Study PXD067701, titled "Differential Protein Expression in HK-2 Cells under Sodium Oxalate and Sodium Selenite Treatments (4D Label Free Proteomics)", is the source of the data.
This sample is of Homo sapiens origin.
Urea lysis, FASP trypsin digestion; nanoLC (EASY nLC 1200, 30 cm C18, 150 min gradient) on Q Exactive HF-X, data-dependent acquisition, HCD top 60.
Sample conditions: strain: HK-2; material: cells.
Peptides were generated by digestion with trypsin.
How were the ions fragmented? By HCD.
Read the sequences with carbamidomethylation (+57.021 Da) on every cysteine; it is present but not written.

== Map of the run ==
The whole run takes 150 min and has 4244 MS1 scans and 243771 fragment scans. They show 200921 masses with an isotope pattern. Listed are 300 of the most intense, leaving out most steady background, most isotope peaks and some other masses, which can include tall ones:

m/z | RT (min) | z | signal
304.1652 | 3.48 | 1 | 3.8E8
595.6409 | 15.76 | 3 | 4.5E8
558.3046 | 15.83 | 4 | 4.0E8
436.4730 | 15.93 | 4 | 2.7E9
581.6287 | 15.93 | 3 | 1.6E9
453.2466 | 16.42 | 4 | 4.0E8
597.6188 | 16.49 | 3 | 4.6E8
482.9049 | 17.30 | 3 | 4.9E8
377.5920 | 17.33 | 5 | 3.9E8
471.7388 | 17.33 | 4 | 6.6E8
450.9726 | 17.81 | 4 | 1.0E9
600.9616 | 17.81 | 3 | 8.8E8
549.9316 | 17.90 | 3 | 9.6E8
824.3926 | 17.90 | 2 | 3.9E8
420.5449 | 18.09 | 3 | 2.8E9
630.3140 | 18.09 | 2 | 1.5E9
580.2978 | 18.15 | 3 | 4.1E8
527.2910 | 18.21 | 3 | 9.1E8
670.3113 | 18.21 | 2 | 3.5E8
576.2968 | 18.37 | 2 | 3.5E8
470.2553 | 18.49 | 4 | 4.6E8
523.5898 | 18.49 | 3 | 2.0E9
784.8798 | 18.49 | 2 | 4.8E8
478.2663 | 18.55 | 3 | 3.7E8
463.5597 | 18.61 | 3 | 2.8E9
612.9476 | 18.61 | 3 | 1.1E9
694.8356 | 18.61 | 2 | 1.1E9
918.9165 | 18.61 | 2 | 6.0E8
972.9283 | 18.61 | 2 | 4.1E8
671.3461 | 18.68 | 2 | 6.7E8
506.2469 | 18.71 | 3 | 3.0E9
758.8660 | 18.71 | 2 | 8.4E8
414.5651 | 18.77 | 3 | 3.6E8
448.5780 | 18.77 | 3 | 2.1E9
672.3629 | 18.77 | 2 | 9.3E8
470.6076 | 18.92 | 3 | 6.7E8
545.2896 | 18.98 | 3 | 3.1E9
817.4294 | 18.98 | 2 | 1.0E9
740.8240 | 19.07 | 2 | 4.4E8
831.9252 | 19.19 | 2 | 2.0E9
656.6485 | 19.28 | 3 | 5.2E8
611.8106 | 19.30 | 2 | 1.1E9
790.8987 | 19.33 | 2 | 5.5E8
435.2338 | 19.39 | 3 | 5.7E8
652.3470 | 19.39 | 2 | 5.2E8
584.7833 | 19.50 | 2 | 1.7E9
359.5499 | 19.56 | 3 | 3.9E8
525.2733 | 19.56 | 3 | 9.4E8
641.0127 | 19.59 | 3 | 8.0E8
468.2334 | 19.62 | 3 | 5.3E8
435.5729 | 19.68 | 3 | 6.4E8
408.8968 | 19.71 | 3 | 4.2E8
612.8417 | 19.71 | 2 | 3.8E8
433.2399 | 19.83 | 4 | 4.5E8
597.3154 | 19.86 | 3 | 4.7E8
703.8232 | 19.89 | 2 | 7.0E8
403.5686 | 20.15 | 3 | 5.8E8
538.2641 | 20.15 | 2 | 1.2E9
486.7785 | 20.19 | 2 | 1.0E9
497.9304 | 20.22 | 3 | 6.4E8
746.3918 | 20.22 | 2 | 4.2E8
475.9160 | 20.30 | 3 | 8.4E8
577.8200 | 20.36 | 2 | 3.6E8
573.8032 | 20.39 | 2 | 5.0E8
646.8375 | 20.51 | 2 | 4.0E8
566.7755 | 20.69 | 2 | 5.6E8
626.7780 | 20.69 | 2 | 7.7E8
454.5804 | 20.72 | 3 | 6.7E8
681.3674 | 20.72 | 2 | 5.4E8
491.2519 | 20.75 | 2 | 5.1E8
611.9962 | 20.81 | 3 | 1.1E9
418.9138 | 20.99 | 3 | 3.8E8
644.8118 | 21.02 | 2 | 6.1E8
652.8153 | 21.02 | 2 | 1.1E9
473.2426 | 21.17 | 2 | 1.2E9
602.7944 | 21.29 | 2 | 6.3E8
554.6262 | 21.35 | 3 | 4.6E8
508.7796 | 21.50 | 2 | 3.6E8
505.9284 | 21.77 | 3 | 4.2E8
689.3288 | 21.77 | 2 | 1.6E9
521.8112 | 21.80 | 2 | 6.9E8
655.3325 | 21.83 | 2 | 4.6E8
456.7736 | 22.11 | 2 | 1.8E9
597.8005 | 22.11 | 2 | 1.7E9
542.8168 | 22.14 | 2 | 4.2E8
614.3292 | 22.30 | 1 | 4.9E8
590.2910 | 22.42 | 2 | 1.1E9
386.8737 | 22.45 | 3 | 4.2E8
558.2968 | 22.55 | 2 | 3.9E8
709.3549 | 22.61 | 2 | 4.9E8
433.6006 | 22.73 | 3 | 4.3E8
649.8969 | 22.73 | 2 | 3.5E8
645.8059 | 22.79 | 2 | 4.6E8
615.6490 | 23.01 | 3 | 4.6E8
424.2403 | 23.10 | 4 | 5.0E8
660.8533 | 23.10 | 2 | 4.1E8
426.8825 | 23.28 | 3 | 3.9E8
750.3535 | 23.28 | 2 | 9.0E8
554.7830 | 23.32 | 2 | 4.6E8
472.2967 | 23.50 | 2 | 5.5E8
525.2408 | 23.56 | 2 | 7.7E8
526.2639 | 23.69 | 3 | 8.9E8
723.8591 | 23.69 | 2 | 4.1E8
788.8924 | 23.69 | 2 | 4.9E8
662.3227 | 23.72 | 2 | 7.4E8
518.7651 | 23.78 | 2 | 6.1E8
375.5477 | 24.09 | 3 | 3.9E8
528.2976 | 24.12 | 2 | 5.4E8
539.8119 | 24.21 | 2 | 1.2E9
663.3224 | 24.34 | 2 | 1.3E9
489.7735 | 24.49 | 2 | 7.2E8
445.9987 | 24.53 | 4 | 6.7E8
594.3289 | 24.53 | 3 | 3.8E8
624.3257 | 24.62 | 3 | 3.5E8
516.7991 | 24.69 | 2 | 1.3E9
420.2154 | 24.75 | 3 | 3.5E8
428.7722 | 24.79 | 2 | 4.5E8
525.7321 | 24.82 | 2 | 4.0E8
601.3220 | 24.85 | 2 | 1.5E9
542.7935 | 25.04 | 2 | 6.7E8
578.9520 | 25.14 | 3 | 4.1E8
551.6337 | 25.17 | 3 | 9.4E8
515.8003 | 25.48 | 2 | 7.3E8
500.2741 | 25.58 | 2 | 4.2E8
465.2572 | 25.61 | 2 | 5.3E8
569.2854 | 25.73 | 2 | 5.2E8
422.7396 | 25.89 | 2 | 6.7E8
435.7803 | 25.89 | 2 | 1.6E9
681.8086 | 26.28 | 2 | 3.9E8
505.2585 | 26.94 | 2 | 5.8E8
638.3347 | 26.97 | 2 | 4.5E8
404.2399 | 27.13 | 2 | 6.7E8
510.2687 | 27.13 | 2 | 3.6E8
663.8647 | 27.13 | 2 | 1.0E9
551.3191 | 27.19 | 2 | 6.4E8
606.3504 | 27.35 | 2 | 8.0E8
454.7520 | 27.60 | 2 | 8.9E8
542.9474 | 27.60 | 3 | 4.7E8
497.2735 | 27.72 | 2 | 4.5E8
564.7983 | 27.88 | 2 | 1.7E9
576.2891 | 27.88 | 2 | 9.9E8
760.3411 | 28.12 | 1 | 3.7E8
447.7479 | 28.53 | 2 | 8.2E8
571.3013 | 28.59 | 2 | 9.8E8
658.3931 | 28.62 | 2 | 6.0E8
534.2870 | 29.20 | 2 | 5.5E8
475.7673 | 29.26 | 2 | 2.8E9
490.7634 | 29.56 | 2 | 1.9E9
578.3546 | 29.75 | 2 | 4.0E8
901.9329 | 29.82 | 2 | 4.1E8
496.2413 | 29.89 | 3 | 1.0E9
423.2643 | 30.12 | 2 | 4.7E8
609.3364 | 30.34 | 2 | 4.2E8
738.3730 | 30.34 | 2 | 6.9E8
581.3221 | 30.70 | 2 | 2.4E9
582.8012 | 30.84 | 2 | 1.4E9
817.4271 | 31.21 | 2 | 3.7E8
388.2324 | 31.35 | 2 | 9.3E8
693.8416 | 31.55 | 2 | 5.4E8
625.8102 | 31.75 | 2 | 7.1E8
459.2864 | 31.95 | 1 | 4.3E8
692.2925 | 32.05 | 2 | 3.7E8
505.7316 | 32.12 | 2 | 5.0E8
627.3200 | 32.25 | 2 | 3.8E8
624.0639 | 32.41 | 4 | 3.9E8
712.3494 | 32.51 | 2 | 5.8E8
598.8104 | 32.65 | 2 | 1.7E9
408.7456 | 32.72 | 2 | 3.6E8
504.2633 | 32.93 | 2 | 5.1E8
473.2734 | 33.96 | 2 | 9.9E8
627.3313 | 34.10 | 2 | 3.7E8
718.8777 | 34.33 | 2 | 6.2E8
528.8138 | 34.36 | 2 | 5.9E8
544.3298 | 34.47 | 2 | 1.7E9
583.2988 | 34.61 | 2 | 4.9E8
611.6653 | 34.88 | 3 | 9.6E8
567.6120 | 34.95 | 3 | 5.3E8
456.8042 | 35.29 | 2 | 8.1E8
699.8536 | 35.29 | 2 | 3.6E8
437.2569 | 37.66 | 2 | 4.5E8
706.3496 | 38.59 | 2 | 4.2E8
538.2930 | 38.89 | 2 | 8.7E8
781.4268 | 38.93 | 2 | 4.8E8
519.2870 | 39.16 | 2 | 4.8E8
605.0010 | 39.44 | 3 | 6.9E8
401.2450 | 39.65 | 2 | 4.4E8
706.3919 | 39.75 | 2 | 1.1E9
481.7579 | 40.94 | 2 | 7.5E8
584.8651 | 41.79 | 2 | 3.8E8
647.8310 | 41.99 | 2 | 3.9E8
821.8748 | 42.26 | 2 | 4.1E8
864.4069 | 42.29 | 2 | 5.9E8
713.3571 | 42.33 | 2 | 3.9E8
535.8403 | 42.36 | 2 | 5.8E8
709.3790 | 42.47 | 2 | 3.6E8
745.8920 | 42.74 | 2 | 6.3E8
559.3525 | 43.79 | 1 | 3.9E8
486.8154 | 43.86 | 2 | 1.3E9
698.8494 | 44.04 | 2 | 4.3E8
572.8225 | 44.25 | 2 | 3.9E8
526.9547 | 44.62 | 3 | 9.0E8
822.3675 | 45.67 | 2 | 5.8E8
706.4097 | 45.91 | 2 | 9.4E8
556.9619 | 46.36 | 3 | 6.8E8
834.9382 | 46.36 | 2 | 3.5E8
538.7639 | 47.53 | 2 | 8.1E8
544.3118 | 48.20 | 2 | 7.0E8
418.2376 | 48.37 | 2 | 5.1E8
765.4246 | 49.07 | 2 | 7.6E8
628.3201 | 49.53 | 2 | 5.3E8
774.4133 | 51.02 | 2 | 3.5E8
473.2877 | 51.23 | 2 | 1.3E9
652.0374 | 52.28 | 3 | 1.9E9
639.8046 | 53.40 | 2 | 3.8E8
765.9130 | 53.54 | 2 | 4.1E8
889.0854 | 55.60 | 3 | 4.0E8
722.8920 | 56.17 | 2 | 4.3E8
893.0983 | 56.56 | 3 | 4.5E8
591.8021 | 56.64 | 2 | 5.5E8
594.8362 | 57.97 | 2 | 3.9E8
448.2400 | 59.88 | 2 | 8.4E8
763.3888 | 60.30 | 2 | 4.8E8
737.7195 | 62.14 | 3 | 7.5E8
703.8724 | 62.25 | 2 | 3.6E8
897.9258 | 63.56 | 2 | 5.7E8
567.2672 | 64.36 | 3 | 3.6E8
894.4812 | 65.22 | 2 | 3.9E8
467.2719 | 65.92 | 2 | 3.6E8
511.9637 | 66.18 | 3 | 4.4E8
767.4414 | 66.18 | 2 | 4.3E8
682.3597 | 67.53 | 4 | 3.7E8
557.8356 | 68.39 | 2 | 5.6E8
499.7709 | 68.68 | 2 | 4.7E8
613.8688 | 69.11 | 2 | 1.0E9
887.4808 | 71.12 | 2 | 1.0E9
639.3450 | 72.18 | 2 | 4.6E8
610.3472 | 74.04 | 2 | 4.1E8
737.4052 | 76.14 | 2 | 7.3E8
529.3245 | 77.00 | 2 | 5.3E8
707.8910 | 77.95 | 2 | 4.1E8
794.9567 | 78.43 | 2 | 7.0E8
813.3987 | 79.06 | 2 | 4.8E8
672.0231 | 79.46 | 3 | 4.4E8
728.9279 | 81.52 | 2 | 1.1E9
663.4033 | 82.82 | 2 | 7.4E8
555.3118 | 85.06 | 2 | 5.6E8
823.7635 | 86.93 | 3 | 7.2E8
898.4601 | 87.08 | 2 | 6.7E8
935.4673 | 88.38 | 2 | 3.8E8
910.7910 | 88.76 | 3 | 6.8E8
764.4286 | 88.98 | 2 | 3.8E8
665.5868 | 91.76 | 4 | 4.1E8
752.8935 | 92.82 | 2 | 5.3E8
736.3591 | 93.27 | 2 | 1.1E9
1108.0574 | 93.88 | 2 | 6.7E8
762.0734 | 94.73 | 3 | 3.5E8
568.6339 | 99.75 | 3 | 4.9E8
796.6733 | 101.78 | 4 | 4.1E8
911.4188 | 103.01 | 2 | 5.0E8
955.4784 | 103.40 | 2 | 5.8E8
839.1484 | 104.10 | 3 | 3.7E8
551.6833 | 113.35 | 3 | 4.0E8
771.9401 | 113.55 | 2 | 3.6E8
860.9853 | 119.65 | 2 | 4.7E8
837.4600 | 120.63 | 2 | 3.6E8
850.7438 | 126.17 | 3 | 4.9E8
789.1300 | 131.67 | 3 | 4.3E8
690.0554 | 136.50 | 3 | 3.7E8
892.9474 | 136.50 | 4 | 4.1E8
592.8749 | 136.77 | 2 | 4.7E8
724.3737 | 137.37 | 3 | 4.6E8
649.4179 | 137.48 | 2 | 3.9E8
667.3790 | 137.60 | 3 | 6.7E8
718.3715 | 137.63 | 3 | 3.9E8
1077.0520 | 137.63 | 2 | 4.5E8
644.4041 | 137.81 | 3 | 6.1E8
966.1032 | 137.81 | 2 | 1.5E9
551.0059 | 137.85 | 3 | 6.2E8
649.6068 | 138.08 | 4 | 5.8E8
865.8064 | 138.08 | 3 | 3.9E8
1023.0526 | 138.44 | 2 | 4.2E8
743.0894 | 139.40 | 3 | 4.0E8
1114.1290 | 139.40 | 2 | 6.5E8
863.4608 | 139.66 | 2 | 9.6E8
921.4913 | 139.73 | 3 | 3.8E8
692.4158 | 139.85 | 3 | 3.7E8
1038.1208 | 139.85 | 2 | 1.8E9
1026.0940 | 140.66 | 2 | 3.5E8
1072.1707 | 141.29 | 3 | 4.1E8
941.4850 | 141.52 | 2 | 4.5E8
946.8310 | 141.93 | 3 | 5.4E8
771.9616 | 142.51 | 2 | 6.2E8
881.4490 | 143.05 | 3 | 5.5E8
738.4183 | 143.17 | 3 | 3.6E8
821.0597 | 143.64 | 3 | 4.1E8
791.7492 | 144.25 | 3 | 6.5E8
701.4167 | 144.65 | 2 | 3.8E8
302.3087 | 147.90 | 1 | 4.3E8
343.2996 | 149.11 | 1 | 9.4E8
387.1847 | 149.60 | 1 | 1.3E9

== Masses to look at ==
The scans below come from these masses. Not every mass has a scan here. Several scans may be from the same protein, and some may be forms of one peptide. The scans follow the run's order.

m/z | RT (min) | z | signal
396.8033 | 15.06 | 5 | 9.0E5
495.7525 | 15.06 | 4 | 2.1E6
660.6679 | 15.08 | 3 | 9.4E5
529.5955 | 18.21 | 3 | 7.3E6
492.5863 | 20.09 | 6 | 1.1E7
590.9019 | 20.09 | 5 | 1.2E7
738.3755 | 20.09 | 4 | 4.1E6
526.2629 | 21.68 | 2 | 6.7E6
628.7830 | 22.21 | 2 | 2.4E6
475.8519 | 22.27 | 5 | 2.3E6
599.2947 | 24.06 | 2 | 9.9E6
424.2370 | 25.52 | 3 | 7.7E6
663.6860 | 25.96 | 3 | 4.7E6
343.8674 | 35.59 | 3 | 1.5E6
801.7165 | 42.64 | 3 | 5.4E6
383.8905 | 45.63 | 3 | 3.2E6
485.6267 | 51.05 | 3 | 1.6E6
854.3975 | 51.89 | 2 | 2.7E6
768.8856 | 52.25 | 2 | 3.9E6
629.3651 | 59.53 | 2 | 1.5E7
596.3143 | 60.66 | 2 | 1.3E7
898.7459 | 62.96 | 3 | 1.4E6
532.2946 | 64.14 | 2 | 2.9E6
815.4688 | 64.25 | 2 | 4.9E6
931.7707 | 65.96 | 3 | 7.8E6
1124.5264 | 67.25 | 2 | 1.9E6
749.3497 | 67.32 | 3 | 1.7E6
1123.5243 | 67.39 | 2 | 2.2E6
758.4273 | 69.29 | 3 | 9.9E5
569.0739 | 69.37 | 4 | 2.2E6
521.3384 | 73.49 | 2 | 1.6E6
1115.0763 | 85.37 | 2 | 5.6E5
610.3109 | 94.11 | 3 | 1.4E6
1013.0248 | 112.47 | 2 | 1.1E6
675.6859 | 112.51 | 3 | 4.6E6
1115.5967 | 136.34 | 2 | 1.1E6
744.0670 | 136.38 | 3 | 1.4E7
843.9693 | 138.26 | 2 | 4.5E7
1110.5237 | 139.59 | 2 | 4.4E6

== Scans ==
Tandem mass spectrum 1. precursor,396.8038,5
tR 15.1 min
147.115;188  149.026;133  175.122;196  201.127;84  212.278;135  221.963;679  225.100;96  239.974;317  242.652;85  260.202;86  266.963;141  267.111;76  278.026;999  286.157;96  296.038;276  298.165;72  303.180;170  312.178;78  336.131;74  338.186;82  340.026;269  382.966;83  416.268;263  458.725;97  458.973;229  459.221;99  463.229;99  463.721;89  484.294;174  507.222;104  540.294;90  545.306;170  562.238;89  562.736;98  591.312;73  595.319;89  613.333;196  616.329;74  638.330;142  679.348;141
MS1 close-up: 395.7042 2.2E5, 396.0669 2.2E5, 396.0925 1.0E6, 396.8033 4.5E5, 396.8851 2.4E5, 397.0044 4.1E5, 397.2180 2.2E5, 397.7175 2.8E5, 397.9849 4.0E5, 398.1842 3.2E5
Leading candidate: LQDKQEHCSQLESHLK
Chance of being right: 90%
Peak identities: 147.115: y1 | 260.202: y2 | 484.294: y4 | 242.652: y4++ | 613.333: b5 | 595.319: b5-H2O | 298.165: b5-H2O++

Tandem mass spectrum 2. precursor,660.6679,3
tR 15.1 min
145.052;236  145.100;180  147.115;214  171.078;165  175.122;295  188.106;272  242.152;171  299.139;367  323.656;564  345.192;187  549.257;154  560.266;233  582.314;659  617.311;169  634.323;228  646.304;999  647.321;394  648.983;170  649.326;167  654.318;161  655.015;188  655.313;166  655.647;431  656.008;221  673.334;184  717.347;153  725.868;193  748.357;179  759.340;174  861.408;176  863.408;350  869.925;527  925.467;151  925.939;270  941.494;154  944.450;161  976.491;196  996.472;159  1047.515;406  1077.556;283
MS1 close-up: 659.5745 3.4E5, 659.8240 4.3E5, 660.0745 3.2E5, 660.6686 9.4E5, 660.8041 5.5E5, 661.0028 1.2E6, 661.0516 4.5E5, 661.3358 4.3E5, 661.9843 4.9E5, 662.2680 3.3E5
Leading candidate: LQDKQEHCSQLESHLK
Chance of being right: 90%
Peak identities: 147.115: y1 | 941.494: y8 | 748.357: y12++ | 869.925: y14++ | 242.152: b2 | 861.408: b7-H2O

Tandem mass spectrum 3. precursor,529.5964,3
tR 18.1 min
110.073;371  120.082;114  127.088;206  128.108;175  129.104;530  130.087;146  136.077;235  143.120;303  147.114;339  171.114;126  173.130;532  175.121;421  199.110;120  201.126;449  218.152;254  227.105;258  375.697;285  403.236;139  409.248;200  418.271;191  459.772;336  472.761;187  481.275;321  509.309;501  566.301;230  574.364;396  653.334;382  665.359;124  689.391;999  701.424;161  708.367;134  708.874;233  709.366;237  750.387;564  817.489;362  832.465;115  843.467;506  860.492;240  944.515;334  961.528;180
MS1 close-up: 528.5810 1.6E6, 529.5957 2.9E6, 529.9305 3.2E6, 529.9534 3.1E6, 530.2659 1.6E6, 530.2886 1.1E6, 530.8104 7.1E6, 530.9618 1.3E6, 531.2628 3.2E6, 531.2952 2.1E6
Leading candidate: GLHQQGSEPSYLDR
Chance of being right: 90%
Peak identities: 175.121: y1 | 403.236: y3 | 566.301: y4 | 653.334: y5 | 750.387: y6 | 375.697: y6++ | 171.114: b2 | 143.120: a2 | 110.073: imm. H | 136.077: imm. Y

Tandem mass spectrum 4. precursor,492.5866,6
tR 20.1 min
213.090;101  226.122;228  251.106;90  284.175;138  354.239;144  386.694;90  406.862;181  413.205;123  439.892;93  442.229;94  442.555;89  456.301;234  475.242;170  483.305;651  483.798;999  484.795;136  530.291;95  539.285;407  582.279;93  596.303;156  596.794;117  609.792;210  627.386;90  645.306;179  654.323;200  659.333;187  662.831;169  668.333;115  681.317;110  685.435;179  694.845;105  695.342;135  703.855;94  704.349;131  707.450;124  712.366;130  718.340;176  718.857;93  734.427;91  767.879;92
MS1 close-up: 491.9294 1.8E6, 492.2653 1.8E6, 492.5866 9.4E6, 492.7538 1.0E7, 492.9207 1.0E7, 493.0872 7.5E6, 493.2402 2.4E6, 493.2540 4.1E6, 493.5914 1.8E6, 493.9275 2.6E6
Leading candidate: VPGNFHVSTHSATAQPQNPDMTHVIHK
Chance of being right: 90%
Peak identities: 284.175: y2 | 734.427: y6 | 539.285: y9++ | 596.303: y10++ | 582.279: b11++ | 668.333: b13++ | 703.855: b14++ | 767.879: b15++ | 659.333: b13-H2O++ | 694.845: b14-H2O++ | 695.342: b14-NH3++

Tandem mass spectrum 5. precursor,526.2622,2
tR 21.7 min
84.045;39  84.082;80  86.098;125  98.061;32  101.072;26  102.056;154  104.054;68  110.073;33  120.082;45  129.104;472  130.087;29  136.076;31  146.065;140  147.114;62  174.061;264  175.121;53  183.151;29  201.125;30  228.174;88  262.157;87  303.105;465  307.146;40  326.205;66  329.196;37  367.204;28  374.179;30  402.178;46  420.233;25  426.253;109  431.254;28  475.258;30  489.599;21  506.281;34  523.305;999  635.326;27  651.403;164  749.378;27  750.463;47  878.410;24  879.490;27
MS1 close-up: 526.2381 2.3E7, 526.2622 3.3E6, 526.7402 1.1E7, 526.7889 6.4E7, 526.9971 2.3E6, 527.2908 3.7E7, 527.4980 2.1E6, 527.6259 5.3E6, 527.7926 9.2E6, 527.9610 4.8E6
Leading candidate: KCQSLQCK
Chance of being right: 45%
Next best: another sequence or form, 55%
Peak identities: 147.114: y1 | 307.146: y2 | 635.326: y5 | 129.104: y1-H2O | 130.087: y1-NH3 | 84.045: imm. Q-NH3 | 84.082: imm. K-NH3 | 86.098: imm. L/I | 101.072: imm. Q

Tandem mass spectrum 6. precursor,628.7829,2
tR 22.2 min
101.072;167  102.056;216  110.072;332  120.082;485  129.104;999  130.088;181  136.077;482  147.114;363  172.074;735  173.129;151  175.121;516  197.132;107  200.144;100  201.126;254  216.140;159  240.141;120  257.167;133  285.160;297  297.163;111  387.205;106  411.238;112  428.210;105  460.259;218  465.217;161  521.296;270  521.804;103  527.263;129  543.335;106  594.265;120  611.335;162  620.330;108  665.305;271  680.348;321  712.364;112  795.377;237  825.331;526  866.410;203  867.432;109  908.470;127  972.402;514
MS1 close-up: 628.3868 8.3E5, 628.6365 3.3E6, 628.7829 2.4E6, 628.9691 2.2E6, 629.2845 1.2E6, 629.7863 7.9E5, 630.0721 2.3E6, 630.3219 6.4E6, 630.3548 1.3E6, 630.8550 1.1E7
Leading candidate: GNIFCAECSAK
Chance of being right: 99%
Peak identities: 147.114: y1 | 465.217: y4 | 594.265: y5 | 665.305: y6 | 825.331: y7 | 972.402: y8 | 172.074: b2 | 285.160: b3 | 129.104: y1-H2O | 130.088: y1-NH3 | 200.144: y2-H2O | 201.126: y2-NH3 | 257.167: a3 | 102.056: imm. E | 120.082: imm. F

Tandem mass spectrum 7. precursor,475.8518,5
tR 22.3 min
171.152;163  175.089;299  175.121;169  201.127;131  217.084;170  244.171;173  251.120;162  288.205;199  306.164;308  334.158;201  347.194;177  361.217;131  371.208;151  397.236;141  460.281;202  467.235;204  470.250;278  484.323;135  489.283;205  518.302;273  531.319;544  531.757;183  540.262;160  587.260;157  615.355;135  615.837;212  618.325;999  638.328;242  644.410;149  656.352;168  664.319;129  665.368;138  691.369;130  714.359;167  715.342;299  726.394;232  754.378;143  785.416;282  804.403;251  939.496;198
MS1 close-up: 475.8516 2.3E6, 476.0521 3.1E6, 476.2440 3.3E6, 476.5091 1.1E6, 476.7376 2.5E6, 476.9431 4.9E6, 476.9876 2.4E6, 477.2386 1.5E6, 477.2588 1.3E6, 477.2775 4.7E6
Leading candidate: EEKEQHGLQLQSEINQLHSK
Chance of being right: 60%
Next best: another sequence or form, 40%
Peak identities: 371.208: y3 | 726.394: y6 | 540.262: b9++ | 531.757: b9-NH3++

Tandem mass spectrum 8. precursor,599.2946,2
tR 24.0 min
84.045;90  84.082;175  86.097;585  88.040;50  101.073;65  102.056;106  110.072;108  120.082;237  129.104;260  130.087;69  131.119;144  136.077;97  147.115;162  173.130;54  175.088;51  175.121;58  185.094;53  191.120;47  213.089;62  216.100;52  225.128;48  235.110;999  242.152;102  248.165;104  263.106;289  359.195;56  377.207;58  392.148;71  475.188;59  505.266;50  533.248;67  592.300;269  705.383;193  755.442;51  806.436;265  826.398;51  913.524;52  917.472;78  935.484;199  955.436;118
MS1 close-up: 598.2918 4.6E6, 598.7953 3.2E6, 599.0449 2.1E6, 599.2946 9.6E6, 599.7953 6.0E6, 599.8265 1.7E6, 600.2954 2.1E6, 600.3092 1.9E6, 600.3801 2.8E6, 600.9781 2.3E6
Leading candidate: DFETLSQETK
Chance of being right: 99%
Peak identities: 147.115: y1 | 248.165: y2 | 377.207: y3 | 505.266: y4 | 592.300: y5 | 705.383: y6 | 806.436: y7 | 935.484: y8 | 263.106: b2 | 392.148: b3 | 129.104: y1-H2O | 130.087: y1-NH3 | 359.195: y3-H2O | 917.472: y8-H2O | 475.188: b4-H2O | 88.040: a1 | 235.110: a2 | 216.100: internal-SQ | 84.045: imm. E-H2O | 84.082: imm. K-NH3 | 86.097: imm. L/I | 101.073: imm. Q | 102.056: imm. E | 120.082: imm. F

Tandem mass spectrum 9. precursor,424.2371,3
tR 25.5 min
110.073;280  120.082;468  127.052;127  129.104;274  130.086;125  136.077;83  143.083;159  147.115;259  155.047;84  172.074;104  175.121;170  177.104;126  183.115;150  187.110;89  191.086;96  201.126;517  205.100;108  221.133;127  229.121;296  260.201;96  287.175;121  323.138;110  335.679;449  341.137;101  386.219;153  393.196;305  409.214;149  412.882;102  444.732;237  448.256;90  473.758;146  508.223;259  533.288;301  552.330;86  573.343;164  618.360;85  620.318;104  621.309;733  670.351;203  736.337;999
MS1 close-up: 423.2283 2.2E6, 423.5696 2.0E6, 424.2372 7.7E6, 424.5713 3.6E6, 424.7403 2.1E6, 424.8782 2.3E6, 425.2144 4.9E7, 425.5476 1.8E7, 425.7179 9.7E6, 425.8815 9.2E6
Leading candidate: NPLASHDYILK
Chance of being right: 65%
Next best: another sequence or form, 35%
Peak identities: 147.115: y1 | 260.201: y2 | 473.758: y8++ | 386.219: y10+++ | 620.318: b6 | 129.104: y1-H2O | 130.086: y1-NH3 | 110.073: imm. H | 136.077: imm. Y

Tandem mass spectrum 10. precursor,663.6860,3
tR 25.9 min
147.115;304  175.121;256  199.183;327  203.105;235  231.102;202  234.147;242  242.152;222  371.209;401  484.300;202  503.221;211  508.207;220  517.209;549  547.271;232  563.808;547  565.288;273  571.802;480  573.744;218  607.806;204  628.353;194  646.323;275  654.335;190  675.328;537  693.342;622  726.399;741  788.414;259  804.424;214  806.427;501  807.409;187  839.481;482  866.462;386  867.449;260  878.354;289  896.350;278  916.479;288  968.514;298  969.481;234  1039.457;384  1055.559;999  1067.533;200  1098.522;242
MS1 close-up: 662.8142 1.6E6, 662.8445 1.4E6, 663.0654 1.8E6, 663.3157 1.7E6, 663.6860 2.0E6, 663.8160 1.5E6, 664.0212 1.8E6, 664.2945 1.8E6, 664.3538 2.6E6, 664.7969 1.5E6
Leading candidate: EQHGLQLQSEINQLHSK
Chance of being right: 99%
Peak identities: 147.115: y1 | 234.147: y2 | 371.209: y3 | 484.300: y4 | 726.399: y6 | 839.481: y7 | 968.514: y8 | 1055.559: y9 | 866.462: y15++ | 565.288: b5 | 693.342: b6 | 806.427: b7 | 547.271: b5-H2O | 675.328: b6-H2O | 788.414: b7-H2O | 916.479: b8-H2O | 242.152: internal-LQ

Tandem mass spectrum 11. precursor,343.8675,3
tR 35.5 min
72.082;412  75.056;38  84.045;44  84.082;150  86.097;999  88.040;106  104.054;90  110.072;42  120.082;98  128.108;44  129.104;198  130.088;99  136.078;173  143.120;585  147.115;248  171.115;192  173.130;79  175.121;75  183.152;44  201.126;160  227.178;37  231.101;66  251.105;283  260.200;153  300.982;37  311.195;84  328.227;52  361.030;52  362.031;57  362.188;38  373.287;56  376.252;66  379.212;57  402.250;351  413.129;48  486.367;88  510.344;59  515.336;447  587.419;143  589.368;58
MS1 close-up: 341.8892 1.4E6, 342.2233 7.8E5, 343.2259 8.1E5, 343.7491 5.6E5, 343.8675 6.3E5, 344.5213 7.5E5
Leading candidate: DYLQHILK
Chance of being right: 99%
Peak identities: 147.115: y1 | 260.200: y2 | 373.287: y3 | 510.344: y4 | 376.252: y6++ | 129.104: y1-H2O | 130.088: y1-NH3 | 311.195: y5-NH3++ | 88.040: a1 | 251.105: a2 | 379.212: internal-LQH | 84.045: imm. Q-NH3 | 84.082: imm. K-NH3 | 86.097: imm. L/I | 110.072: imm. H | 136.078: imm. Y

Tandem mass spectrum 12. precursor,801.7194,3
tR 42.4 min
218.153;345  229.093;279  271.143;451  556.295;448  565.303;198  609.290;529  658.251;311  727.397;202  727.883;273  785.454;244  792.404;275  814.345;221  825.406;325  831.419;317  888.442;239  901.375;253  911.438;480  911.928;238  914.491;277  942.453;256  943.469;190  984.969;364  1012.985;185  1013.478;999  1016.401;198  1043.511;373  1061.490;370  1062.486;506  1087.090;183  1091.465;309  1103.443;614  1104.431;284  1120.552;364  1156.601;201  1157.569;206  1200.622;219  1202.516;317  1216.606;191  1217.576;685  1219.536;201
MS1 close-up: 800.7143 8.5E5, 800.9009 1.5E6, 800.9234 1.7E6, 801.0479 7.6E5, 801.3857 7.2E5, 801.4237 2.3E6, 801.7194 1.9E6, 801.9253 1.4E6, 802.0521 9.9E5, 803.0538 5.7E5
Leading candidate: RDVSLTIENTAVSDSGVYCCR picked at isotope +1
Chance of being right: 90%
Peak identities: 658.251: y4 | 814.345: y6 | 901.375: y7 | 1016.401: y8 | 1103.443: y9 | 1202.516: y10 | 785.454: b7 | 914.491: b8 | 565.303: b10++ | 1200.622: b11 | 556.295: b10-H2O++

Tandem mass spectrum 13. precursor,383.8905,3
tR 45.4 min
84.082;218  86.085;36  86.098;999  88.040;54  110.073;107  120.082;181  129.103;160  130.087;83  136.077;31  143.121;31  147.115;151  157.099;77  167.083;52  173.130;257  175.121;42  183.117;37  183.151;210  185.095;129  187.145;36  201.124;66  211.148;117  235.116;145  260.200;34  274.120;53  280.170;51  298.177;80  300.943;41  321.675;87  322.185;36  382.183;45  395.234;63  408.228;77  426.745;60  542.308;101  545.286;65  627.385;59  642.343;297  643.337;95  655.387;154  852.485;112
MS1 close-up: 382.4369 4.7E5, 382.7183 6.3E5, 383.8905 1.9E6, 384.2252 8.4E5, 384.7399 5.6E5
Leading candidate: PSLPLPHFNK
Chance of being right: 99%
Peak identities: 147.115: y1 | 408.228: y3 | 545.286: y4 | 642.343: y5 | 321.675: y5++ | 852.485: y7 | 426.745: y7++ | 185.095: b2 | 298.177: b3 | 395.234: b4 | 129.103: y1-H2O | 130.087: y1-NH3 | 167.083: b2-H2O | 280.170: b3-H2O | 157.099: a2 | 173.130: internal-SL-CO | 183.117: internal-SL-H2O | 183.151: internal-LP-CO | 201.124: internal-SL | 211.148: internal-LP | 84.082: imm. K-NH3 | 86.098: imm. L/I | 110.073: imm. H | 120.082: imm. F

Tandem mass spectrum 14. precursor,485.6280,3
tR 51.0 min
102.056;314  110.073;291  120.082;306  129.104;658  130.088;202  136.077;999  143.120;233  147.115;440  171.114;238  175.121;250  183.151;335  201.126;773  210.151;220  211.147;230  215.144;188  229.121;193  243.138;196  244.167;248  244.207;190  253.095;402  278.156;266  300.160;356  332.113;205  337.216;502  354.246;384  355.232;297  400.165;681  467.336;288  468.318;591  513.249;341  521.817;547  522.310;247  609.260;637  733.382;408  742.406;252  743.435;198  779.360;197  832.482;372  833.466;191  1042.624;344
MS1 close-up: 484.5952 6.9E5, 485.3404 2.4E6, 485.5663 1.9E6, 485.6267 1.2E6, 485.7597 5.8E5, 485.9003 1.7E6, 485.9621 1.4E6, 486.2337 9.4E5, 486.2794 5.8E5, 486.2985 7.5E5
Leading candidate: LGEIPIVESEIKK
Chance of being right: 90%
Peak identities: 147.115: y1 | 832.482: y7 | 1042.624: y9 | 521.817: y9++ | 171.114: b2 | 300.160: b3 | 129.104: y1-H2O | 130.088: y1-NH3 | 143.120: a2 | 102.056: imm. E

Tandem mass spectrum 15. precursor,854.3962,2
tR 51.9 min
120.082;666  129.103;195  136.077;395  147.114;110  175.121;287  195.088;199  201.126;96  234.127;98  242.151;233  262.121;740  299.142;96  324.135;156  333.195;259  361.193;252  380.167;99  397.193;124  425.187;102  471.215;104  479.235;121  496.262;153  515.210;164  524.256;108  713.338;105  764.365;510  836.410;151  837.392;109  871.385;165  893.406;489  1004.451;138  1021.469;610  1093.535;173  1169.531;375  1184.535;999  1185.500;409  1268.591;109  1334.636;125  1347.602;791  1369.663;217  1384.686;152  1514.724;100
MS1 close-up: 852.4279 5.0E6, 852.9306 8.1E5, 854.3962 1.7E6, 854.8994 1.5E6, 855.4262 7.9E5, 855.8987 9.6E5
Leading candidate: GGFVYYQEGCCLVR
Chance of being right: 99%
Peak identities: 175.121: y1 | 764.365: y6 | 893.406: y7 | 1021.469: y8 | 1184.535: y9 | 1347.602: y10 | 262.121: b3 | 361.193: b4 | 524.256: b5 | 1004.451: y8-NH3 | 234.127: a3 | 333.195: a4 | 496.262: a5 | 120.082: imm. F | 136.077: imm. Y

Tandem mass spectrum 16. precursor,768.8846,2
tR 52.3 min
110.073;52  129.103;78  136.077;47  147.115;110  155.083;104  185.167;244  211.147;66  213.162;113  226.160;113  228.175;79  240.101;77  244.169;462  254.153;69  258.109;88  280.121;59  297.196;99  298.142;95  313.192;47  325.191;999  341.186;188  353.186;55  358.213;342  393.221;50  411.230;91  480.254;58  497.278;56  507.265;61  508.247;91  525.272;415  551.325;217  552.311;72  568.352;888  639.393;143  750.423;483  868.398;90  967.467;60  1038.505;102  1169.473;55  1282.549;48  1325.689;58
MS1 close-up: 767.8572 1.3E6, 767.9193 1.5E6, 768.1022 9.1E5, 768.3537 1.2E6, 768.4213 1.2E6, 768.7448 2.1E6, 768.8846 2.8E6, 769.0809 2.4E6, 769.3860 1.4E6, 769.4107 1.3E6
Leading candidate: EQLQAVLCSTMEK
Chance of being right: 90%
Peak identities: 147.115: y1 | 508.247: y4 | 868.398: y7 | 967.467: y8 | 1038.505: y9 | 258.109: b2 | 129.103: y1-H2O | 240.101: b2-H2O | 353.186: b3-H2O

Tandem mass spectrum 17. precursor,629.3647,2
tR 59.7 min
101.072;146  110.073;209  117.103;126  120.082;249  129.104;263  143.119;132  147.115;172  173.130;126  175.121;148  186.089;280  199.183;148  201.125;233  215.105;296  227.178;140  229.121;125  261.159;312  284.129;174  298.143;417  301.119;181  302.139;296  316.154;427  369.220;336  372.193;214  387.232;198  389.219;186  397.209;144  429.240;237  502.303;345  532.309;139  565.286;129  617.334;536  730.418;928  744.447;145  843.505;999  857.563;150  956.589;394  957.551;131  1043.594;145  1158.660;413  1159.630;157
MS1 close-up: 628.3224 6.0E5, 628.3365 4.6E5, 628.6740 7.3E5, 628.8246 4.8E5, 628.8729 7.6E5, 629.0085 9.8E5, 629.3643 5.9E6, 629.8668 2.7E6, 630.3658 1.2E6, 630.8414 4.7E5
Leading candidate: VDSILNLDQLK
Chance of being right: 60%
Next best: VDISLNLDQLK, 15%; another sequence or form, 25%
Peak identities, taking the likeliest candidate: 147.115: y1 | 730.418: y6 | 843.505: y7 | 956.589: y8 | 1158.660: y10 | 215.105: b2 | 302.139: b3 | 129.104: y1-H2O | 284.129: b3-H2O | 397.209: b4-H2O | 298.143: internal-DSI-H2O | 316.154: internal-DSI | 429.240: internal-DSIL | 101.072: imm. Q

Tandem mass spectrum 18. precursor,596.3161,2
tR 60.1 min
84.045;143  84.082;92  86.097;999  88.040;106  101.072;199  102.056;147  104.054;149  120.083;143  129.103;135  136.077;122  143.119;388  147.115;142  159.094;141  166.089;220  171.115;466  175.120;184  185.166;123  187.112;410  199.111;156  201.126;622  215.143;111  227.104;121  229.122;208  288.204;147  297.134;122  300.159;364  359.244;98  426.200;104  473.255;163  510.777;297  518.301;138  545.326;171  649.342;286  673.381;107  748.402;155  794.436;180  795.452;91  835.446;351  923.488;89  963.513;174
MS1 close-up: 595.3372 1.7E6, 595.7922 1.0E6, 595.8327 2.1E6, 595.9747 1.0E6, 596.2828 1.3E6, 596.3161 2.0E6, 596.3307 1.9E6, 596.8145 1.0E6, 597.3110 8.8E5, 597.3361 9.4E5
Leading candidate: DIQSVMTEIR
Chance of being right: 99%
Peak identities: 175.120: y1 | 288.204: y2 | 518.301: y4 | 649.342: y5 | 748.402: y6 | 835.446: y7 | 963.513: y8 | 229.122: b2 | 473.255: y8-H2O++ | 426.200: b4-H2O | 88.040: a1 | 201.126: a2 | 187.112: internal-SV | 84.045: imm. E-H2O | 86.097: imm. L/I | 101.072: imm. Q | 102.056: imm. E | 104.054: imm. M

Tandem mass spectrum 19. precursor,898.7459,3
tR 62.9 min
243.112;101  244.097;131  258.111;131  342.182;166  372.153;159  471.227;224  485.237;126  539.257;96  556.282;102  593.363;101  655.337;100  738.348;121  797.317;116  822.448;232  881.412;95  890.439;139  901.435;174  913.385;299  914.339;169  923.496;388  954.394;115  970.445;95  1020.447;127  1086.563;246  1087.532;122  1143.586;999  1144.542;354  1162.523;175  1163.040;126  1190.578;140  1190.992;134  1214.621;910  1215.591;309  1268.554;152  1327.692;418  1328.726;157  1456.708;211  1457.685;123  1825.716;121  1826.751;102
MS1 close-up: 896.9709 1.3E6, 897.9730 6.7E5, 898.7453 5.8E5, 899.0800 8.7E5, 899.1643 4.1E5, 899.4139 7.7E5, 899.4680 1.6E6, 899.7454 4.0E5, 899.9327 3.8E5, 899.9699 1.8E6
Leading candidate: GGEAGPSVTLPCHYSGAVTSMCWNR
Chance of being right: 90%
Peak identities: 954.394: y7 | 1268.554: y11 | 913.385: y15++ | 1020.447: y17++ | 372.153: b5 | 738.348: b9-H2O

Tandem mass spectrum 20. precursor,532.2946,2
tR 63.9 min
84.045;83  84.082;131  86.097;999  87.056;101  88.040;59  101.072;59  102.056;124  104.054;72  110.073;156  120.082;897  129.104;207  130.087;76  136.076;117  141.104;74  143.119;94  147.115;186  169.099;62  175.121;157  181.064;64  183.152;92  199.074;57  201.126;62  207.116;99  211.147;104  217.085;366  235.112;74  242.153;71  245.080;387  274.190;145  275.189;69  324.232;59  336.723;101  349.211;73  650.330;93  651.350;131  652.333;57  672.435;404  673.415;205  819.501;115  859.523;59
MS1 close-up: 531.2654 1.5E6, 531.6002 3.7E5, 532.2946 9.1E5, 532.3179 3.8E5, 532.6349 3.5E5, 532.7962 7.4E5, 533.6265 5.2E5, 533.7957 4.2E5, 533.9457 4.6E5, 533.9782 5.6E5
Leading candidate: DEFPLLTTK
Chance of being right: 99%
Peak identities: 147.115: y1 | 349.211: y3 | 672.435: y6 | 336.723: y6++ | 819.501: y7 | 245.080: b2 | 129.104: y1-H2O | 130.087: y1-NH3 | 88.040: a1 | 217.085: a2 | 183.152: internal-PL-CO | 211.147: internal-PL | 324.232: internal-PLL | 84.045: imm. E-H2O | 84.082: imm. K-NH3 | 86.097: imm. L/I | 102.056: imm. E | 120.082: imm. F

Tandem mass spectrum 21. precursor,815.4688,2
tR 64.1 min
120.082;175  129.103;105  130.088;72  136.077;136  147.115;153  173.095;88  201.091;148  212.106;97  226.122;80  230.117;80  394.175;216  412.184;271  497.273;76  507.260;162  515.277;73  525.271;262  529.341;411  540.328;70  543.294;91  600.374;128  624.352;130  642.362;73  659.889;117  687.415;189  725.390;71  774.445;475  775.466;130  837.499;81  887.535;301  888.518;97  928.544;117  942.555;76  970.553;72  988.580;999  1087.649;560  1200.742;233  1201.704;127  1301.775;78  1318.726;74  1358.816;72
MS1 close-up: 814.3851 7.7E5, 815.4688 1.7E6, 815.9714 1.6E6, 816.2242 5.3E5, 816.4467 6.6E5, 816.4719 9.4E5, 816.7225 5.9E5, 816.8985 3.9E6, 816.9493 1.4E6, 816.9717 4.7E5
Leading candidate: EAAGTLVTLSSAPTAIK
Chance of being right: 99%
Peak identities: 147.115: y1 | 529.341: y5 | 600.374: y6 | 687.415: y7 | 774.445: y8 | 887.535: y9 | 988.580: y10 | 1087.649: y11 | 1200.742: y12 | 1301.775: y13 | 1358.816: y14 | 201.091: b2 | 543.294: b6 | 642.362: b7 | 129.103: y1-H2O | 130.088: y1-NH3 | 970.553: y10-H2O | 412.184: b5-H2O | 525.271: b6-H2O | 624.352: b7-H2O | 725.390: b8-H2O | 173.095: a2 | 212.106: internal-AGT-H2O | 230.117: internal-AGT

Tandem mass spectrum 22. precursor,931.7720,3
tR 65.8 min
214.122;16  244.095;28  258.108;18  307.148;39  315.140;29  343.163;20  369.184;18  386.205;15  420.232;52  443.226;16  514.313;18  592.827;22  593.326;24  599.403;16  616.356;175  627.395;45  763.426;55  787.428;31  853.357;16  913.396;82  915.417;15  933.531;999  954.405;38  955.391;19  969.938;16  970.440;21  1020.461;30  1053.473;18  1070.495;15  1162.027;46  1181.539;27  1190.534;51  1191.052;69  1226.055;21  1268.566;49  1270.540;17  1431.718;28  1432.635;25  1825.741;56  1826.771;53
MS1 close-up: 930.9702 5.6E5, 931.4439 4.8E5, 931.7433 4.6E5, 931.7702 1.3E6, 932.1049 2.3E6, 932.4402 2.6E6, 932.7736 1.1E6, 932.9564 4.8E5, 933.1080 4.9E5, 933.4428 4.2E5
Against scan 19, the neutral mass is about 99.08 Da heavier. Shared peaks include scan 19's y7, y11, y15++ and y17++.
Leading candidate: VGGEAGPSVTLPCHYSGAVTSMCWNR
Chance of being right: 90%
Peak identities: 853.357: y6 | 954.405: y7 | 1053.473: y8 | 1181.539: y10 | 1268.566: y11 | 913.396: y15++ | 969.938: y16++ | 1020.461: y17++ | 1162.027: y20++ | 1190.534: y21++ | 1226.055: y22++ | 214.122: b3 | 343.163: b4 | 244.095: internal-GGE | 970.440: y16++ M+1

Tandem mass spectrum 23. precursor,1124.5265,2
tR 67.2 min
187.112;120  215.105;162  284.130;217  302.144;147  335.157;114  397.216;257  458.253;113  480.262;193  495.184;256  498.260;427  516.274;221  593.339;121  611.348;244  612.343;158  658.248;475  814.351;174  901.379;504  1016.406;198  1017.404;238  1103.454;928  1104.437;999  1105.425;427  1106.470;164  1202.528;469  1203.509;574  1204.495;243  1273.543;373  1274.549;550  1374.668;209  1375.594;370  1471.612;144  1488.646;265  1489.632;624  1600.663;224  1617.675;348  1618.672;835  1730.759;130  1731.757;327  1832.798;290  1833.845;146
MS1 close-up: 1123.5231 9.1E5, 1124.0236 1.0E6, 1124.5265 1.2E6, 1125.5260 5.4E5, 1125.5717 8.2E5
Leading candidate: DVSLTIENTAVSDSGVYCCR picked at isotope +2
Chance of being right: 85%
Next best: another sequence or form, 15%
Peak identities: 335.157: y2 | 495.184: y3 | 658.248: y4 | 814.351: y6 | 901.379: y7 | 1016.406: y8 | 1103.454: y9 | 1202.528: y10 | 1273.543: y11 | 1488.646: y13 | 1617.675: y14 | 1730.759: y15 | 215.105: b2 | 302.144: b3 | 516.274: b5 | 1471.612: y13-NH3 | 1600.663: y14-NH3 | 284.130: b3-H2O | 397.216: b4-H2O | 498.260: b5-H2O | 611.348: b6-H2O | 187.112: a2 | 1017.404: y8 M+1 | 1274.549: y11 M+1 | 1618.672: y14 M+1 | 1731.757: y15 M+1

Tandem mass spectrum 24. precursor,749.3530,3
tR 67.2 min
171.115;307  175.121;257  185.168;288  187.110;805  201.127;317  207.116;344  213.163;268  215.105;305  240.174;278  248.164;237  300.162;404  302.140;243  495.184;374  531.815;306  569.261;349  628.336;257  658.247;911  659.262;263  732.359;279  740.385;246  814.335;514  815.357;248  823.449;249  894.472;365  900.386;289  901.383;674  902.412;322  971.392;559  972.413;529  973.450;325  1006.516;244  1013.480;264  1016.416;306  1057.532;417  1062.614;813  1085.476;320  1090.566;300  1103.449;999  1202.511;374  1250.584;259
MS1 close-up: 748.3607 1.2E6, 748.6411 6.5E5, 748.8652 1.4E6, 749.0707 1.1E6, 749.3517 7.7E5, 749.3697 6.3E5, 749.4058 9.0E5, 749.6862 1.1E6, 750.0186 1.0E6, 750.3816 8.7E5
Leading candidate: DVSLTIENTAVSDSGVYCCR
Chance of being right: 90%
Peak identities: 175.121: y1 | 495.184: y3 | 658.247: y4 | 814.335: y6 | 901.383: y7 | 1016.416: y8 | 1103.449: y9 | 1202.511: y10 | 215.105: b2 | 302.140: b3 | 740.385: b7-H2O | 187.110: a2

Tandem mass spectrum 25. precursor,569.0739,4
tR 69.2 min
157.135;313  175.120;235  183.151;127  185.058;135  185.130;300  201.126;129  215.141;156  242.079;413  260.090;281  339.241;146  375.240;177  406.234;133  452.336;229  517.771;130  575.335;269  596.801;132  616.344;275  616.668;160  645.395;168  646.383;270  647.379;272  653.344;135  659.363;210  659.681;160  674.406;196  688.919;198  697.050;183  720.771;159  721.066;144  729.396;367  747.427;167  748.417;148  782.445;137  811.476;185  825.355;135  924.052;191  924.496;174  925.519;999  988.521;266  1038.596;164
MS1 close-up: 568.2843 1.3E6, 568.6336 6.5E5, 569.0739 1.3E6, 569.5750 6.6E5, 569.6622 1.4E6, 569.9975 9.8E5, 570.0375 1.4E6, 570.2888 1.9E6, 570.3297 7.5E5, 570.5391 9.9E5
Leading candidate: IALETERPPQVEVHVWTIR
Chance of being right: 90%
Peak identities: 175.120: y1 | 575.335: y4 | 674.406: y5 | 811.476: y6 | 406.234: y6++ | 616.344: y15+++ | 988.521: y16++ | 659.363: y16+++ | 697.050: y17+++ | 185.130: b2 | 157.135: a2

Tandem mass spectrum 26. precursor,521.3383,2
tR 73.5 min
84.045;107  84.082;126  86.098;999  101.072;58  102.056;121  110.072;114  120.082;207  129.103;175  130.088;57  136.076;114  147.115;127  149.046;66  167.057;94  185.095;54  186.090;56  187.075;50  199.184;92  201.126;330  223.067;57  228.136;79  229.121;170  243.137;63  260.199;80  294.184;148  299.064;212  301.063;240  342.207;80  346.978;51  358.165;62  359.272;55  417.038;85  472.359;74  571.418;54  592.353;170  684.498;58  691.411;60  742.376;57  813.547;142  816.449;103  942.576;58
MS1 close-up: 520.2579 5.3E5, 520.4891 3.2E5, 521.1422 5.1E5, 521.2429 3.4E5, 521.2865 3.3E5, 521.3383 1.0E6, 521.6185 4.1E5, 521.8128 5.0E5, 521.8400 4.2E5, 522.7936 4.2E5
Leading candidate: VEELVIVLK
Chance of being right: 99%
Peak identities: 147.115: y1 | 260.199: y2 | 359.272: y3 | 472.359: y4 | 571.418: y5 | 684.498: y6 | 813.547: y7 | 942.576: y8 | 229.121: b2 | 358.165: b3 | 129.103: y1-H2O | 130.088: y1-NH3 | 201.126: a2 | 243.137: internal-EL | 342.207: internal-ELV | 84.045: imm. E-H2O | 84.082: imm. K-NH3 | 86.098: imm. L/I | 102.056: imm. E

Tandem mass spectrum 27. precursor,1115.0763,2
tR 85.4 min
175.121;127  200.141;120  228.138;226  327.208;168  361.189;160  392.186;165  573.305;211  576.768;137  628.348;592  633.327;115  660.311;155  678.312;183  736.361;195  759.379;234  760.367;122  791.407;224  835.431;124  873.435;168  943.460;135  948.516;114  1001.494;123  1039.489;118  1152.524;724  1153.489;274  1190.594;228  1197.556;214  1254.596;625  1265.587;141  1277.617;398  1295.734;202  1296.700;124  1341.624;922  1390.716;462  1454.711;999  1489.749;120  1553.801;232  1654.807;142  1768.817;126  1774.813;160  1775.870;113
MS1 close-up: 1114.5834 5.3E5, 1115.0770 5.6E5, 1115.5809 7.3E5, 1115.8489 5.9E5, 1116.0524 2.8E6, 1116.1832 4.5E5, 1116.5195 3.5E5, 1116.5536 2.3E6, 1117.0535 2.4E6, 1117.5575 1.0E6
Leading candidate: NLVQCGDFPHLLVYGPSGAGK
Chance of being right: 90%
Peak identities: 573.305: y7 | 736.361: y8 | 835.431: y9 | 948.516: y10 | 1295.734: y13 | 1001.494: y19++ | 228.138: b2 | 327.208: b3 | 943.460: y18-NH3++ | 200.141: a2
Further peaks fit a co-eluting peptide: DLYANTVLSGGTTM(ox)YPGIADR (2+, m/z 1116.05): 175.121: y1 | 392.186: b3 | 628.348: y6 | 678.312: b6 | 791.407: y7 | 1039.489: y9 | 1197.556: y11 | 1341.624: y13 | 1454.711: y14

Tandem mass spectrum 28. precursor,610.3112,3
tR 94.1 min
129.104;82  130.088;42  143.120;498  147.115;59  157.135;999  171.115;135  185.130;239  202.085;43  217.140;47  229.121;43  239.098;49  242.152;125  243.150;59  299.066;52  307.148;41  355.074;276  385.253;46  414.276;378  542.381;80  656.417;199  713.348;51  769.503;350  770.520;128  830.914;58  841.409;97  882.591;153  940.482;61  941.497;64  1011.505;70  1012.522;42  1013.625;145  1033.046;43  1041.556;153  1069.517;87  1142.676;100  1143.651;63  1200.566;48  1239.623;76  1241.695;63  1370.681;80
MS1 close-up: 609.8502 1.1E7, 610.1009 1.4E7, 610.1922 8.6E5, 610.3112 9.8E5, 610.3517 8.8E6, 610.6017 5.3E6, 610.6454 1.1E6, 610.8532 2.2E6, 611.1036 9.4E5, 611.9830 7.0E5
Leading candidate: APSIEDICHVLSTVCK
Chance of being right: 55%
Next best: FLNEHLQEACTPELK, 5%; another sequence or form, 40%
Peak identities, taking the likeliest candidate: 147.115: y1 | 307.148: y2 | 830.914: y14++ | 130.088: y1-NH3

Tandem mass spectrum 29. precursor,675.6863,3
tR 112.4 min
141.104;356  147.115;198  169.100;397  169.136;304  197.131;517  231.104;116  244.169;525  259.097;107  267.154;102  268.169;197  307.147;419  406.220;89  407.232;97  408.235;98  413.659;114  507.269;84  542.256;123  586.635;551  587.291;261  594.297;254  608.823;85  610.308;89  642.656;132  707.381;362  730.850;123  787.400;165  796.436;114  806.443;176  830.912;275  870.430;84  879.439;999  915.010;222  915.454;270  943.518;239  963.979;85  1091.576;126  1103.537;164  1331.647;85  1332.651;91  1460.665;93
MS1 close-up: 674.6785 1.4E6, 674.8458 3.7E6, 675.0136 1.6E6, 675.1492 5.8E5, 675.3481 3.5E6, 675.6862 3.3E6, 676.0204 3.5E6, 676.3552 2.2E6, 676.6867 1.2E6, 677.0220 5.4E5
Leading candidate: VPAPSIEDICHVLSTVCK
Chance of being right: 99%
Peak identities: 147.115: y1 | 307.147: y2 | 406.220: y3 | 507.269: y4 | 594.297: y5 | 707.381: y6 | 806.443: y7 | 943.518: y8 | 1103.537: y9 | 608.823: y10++ | 1331.647: y11 | 1460.665: y12 | 730.850: y12++ | 787.400: y13++ | 830.912: y14++ | 879.439: y15++ | 642.656: y17+++ | 197.131: b2 | 268.169: b3 | 610.308: b11++ | 870.430: y15-H2O++ | 169.136: a2 | 141.104: internal-PA-CO | 169.100: internal-PA | 1332.651: y11 M+1

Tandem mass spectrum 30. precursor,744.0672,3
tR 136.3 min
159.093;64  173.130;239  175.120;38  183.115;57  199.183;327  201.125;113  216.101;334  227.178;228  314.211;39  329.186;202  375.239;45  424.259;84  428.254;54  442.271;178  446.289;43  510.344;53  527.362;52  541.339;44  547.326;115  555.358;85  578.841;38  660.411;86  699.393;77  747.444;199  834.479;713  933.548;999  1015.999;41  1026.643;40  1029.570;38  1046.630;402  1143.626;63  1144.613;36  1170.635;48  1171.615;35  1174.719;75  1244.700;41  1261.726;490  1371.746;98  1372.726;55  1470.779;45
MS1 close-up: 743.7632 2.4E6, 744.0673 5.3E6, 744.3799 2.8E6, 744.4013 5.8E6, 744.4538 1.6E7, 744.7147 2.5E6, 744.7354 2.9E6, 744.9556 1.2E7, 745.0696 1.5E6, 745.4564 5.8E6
Leading candidate: VTVNTNMVDLNDYLQHILK
Chance of being right: 90%
Peak identities: 510.344: y4 | 1029.570: y8 | 1143.626: y9 | 1371.746: y11 | 201.125: b2 | 183.115: b2-H2O | 173.130: a2
Further peaks fit a co-eluting peptide: LISQIVSSITASLR (2+, m/z 744.45): 175.120: y1 | 227.178: b2 | 314.211: b3 | 375.239: y3 | 442.271: b4 | 547.326: y5 | 555.358: b5 | 660.411: y6 | 747.444: y7 | 834.479: y8 | 933.548: y9 | 1046.630: y10 | 1261.726: y12

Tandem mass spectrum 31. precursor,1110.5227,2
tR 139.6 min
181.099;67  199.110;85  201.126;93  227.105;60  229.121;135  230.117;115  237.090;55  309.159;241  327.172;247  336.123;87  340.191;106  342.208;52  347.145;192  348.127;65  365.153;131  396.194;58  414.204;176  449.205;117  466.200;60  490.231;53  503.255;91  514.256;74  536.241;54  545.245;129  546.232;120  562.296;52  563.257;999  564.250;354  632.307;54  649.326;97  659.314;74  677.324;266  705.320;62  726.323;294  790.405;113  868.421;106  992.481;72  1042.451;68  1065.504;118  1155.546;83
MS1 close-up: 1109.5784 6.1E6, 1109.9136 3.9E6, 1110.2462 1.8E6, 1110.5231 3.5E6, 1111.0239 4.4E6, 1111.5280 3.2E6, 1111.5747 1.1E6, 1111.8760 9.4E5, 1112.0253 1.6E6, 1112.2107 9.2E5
Leading candidate: SLYDDLGVETSDSKTEGWSK picked at isotope +3
Chance of being right: 50%
Next best: another sequence or form, 50%
Peak identities: 1065.504: y19++ | 201.126: b2

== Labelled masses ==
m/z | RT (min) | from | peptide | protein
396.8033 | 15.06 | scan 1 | LQDKQEHCSQLESHLK | EEA1
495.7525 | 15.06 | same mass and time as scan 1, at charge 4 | LQDKQEHCSQLESHLK | EEA1
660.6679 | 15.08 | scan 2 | LQDKQEHCSQLESHLK | EEA1
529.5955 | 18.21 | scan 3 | GLHQQGSEPSYLDR | WDR18
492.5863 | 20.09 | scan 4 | VPGNFHVSTHSATAQPQNPDMTHVIHK | ERGIC1
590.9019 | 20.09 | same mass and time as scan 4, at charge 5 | VPGNFHVSTHSATAQPQNPDMTHVIHK | ERGIC1
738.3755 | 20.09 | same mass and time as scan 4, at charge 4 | VPGNFHVSTHSATAQPQNPDMTHVIHK | ERGIC1
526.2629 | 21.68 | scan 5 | KCQSLQCK (only a guess) | TMEM63A, if the peptide is right
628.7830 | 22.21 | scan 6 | GNIFCAECSAK | EEA1
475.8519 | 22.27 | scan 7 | EEKEQHGLQLQSEINQLHSK (uncertain) | EEA1, if the peptide is right
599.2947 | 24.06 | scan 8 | DFETLSQETK | EEA1
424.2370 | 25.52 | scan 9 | NPLASHDYILK (uncertain) | ERGIC1, if the peptide is right
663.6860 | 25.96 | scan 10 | EQHGLQLQSEINQLHSK | EEA1
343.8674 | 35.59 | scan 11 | DYLQHILK | COPB1
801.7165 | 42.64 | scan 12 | RDVSLTIENTAVSDSGVYCCR picked at isotope +1 | HAVCR1
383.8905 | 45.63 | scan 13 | PSLPLPHFNK | WDR18
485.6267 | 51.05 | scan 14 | LGEIPIVESEIKK | COPB1
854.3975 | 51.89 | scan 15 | GGFVYYQEGCCLVR | PREPL
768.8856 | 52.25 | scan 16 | EQLQAVLCSTMEK | WDR18
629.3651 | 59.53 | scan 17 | VDSILNLDQLK (uncertain) | -
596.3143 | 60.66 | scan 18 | DIQSVMTEIR | COPB1
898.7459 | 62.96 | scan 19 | GGEAGPSVTLPCHYSGAVTSMCWNR | HAVCR1
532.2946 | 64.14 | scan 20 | DEFPLLTTK | TYMS
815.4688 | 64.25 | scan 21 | EAAGTLVTLSSAPTAIK | COPB1
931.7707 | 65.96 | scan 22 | VGGEAGPSVTLPCHYSGAVTSMCWNR | HAVCR1
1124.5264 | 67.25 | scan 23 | DVSLTIENTAVSDSGVYCCR picked at isotope +2 | HAVCR1
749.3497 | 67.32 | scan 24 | DVSLTIENTAVSDSGVYCCR | HAVCR1
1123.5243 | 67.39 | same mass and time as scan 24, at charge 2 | DVSLTIENTAVSDSGVYCCR | HAVCR1
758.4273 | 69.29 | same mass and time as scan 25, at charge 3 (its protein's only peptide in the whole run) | IALETERPPQVEVHVWTIR | CHRDL1 (rests on one peptide)
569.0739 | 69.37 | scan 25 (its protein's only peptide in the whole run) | IALETERPPQVEVHVWTIR | CHRDL1 (rests on one peptide)
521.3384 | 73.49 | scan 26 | VEELVIVLK | COPB1
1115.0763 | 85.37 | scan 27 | NLVQCGDFPHLLVYGPSGAGK | RFC3
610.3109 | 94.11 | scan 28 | APSIEDICHVLSTVCK (uncertain) | RFC3, if the peptide is right
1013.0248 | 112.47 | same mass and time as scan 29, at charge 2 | VPAPSIEDICHVLSTVCK | RFC3
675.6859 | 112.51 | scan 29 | VPAPSIEDICHVLSTVCK | RFC3
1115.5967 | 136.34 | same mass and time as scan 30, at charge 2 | VTVNTNMVDLNDYLQHILK | COPB1
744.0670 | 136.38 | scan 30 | VTVNTNMVDLNDYLQHILK | COPB1
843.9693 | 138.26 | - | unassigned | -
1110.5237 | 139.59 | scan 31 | SLYDDLGVETSDSKTEGWSK picked at isotope +3 (uncertain) | RBM17, if the peptide is right

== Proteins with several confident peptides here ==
- Scans 1, 2, 6, 8 and 10: 4 peptides of Early endosome antigen 1 (EEA1, Q15075). These scans cover residues 406-422, 697-712, 815-824 and 1378-1388 of its 1411 residues. Scan 7 may belong here too.
- Scans 3, 13 and 16: 3 peptides of WD repeat-containing protein 18 (WDR18, Q9BV38). These scans cover residues 332-341, 362-375 and 377-389 of its 432 residues.
- Scans 11, 14, 18, 21, 26 and 30: 6 peptides of Coatomer subunit beta (COPB1, P53618). These scans cover residues 263-279, 353-361, 471-480, 483-495 and 853-871 of its 953 residues.
- Scans 12, 19, 22, 23 and 24: 4 peptides of Hepatitis A virus cellular receptor 1 (HAVCR1, Q96D42). These scans cover residues 24-49 and 86-106 of its 364 residues.
- Scans 27 and 29: 2 peptides of Replication factor C subunit 3 (RFC3, P40938). These scans cover residues 28-48 and 184-201 of its 356 residues. Scan 28 may belong here too.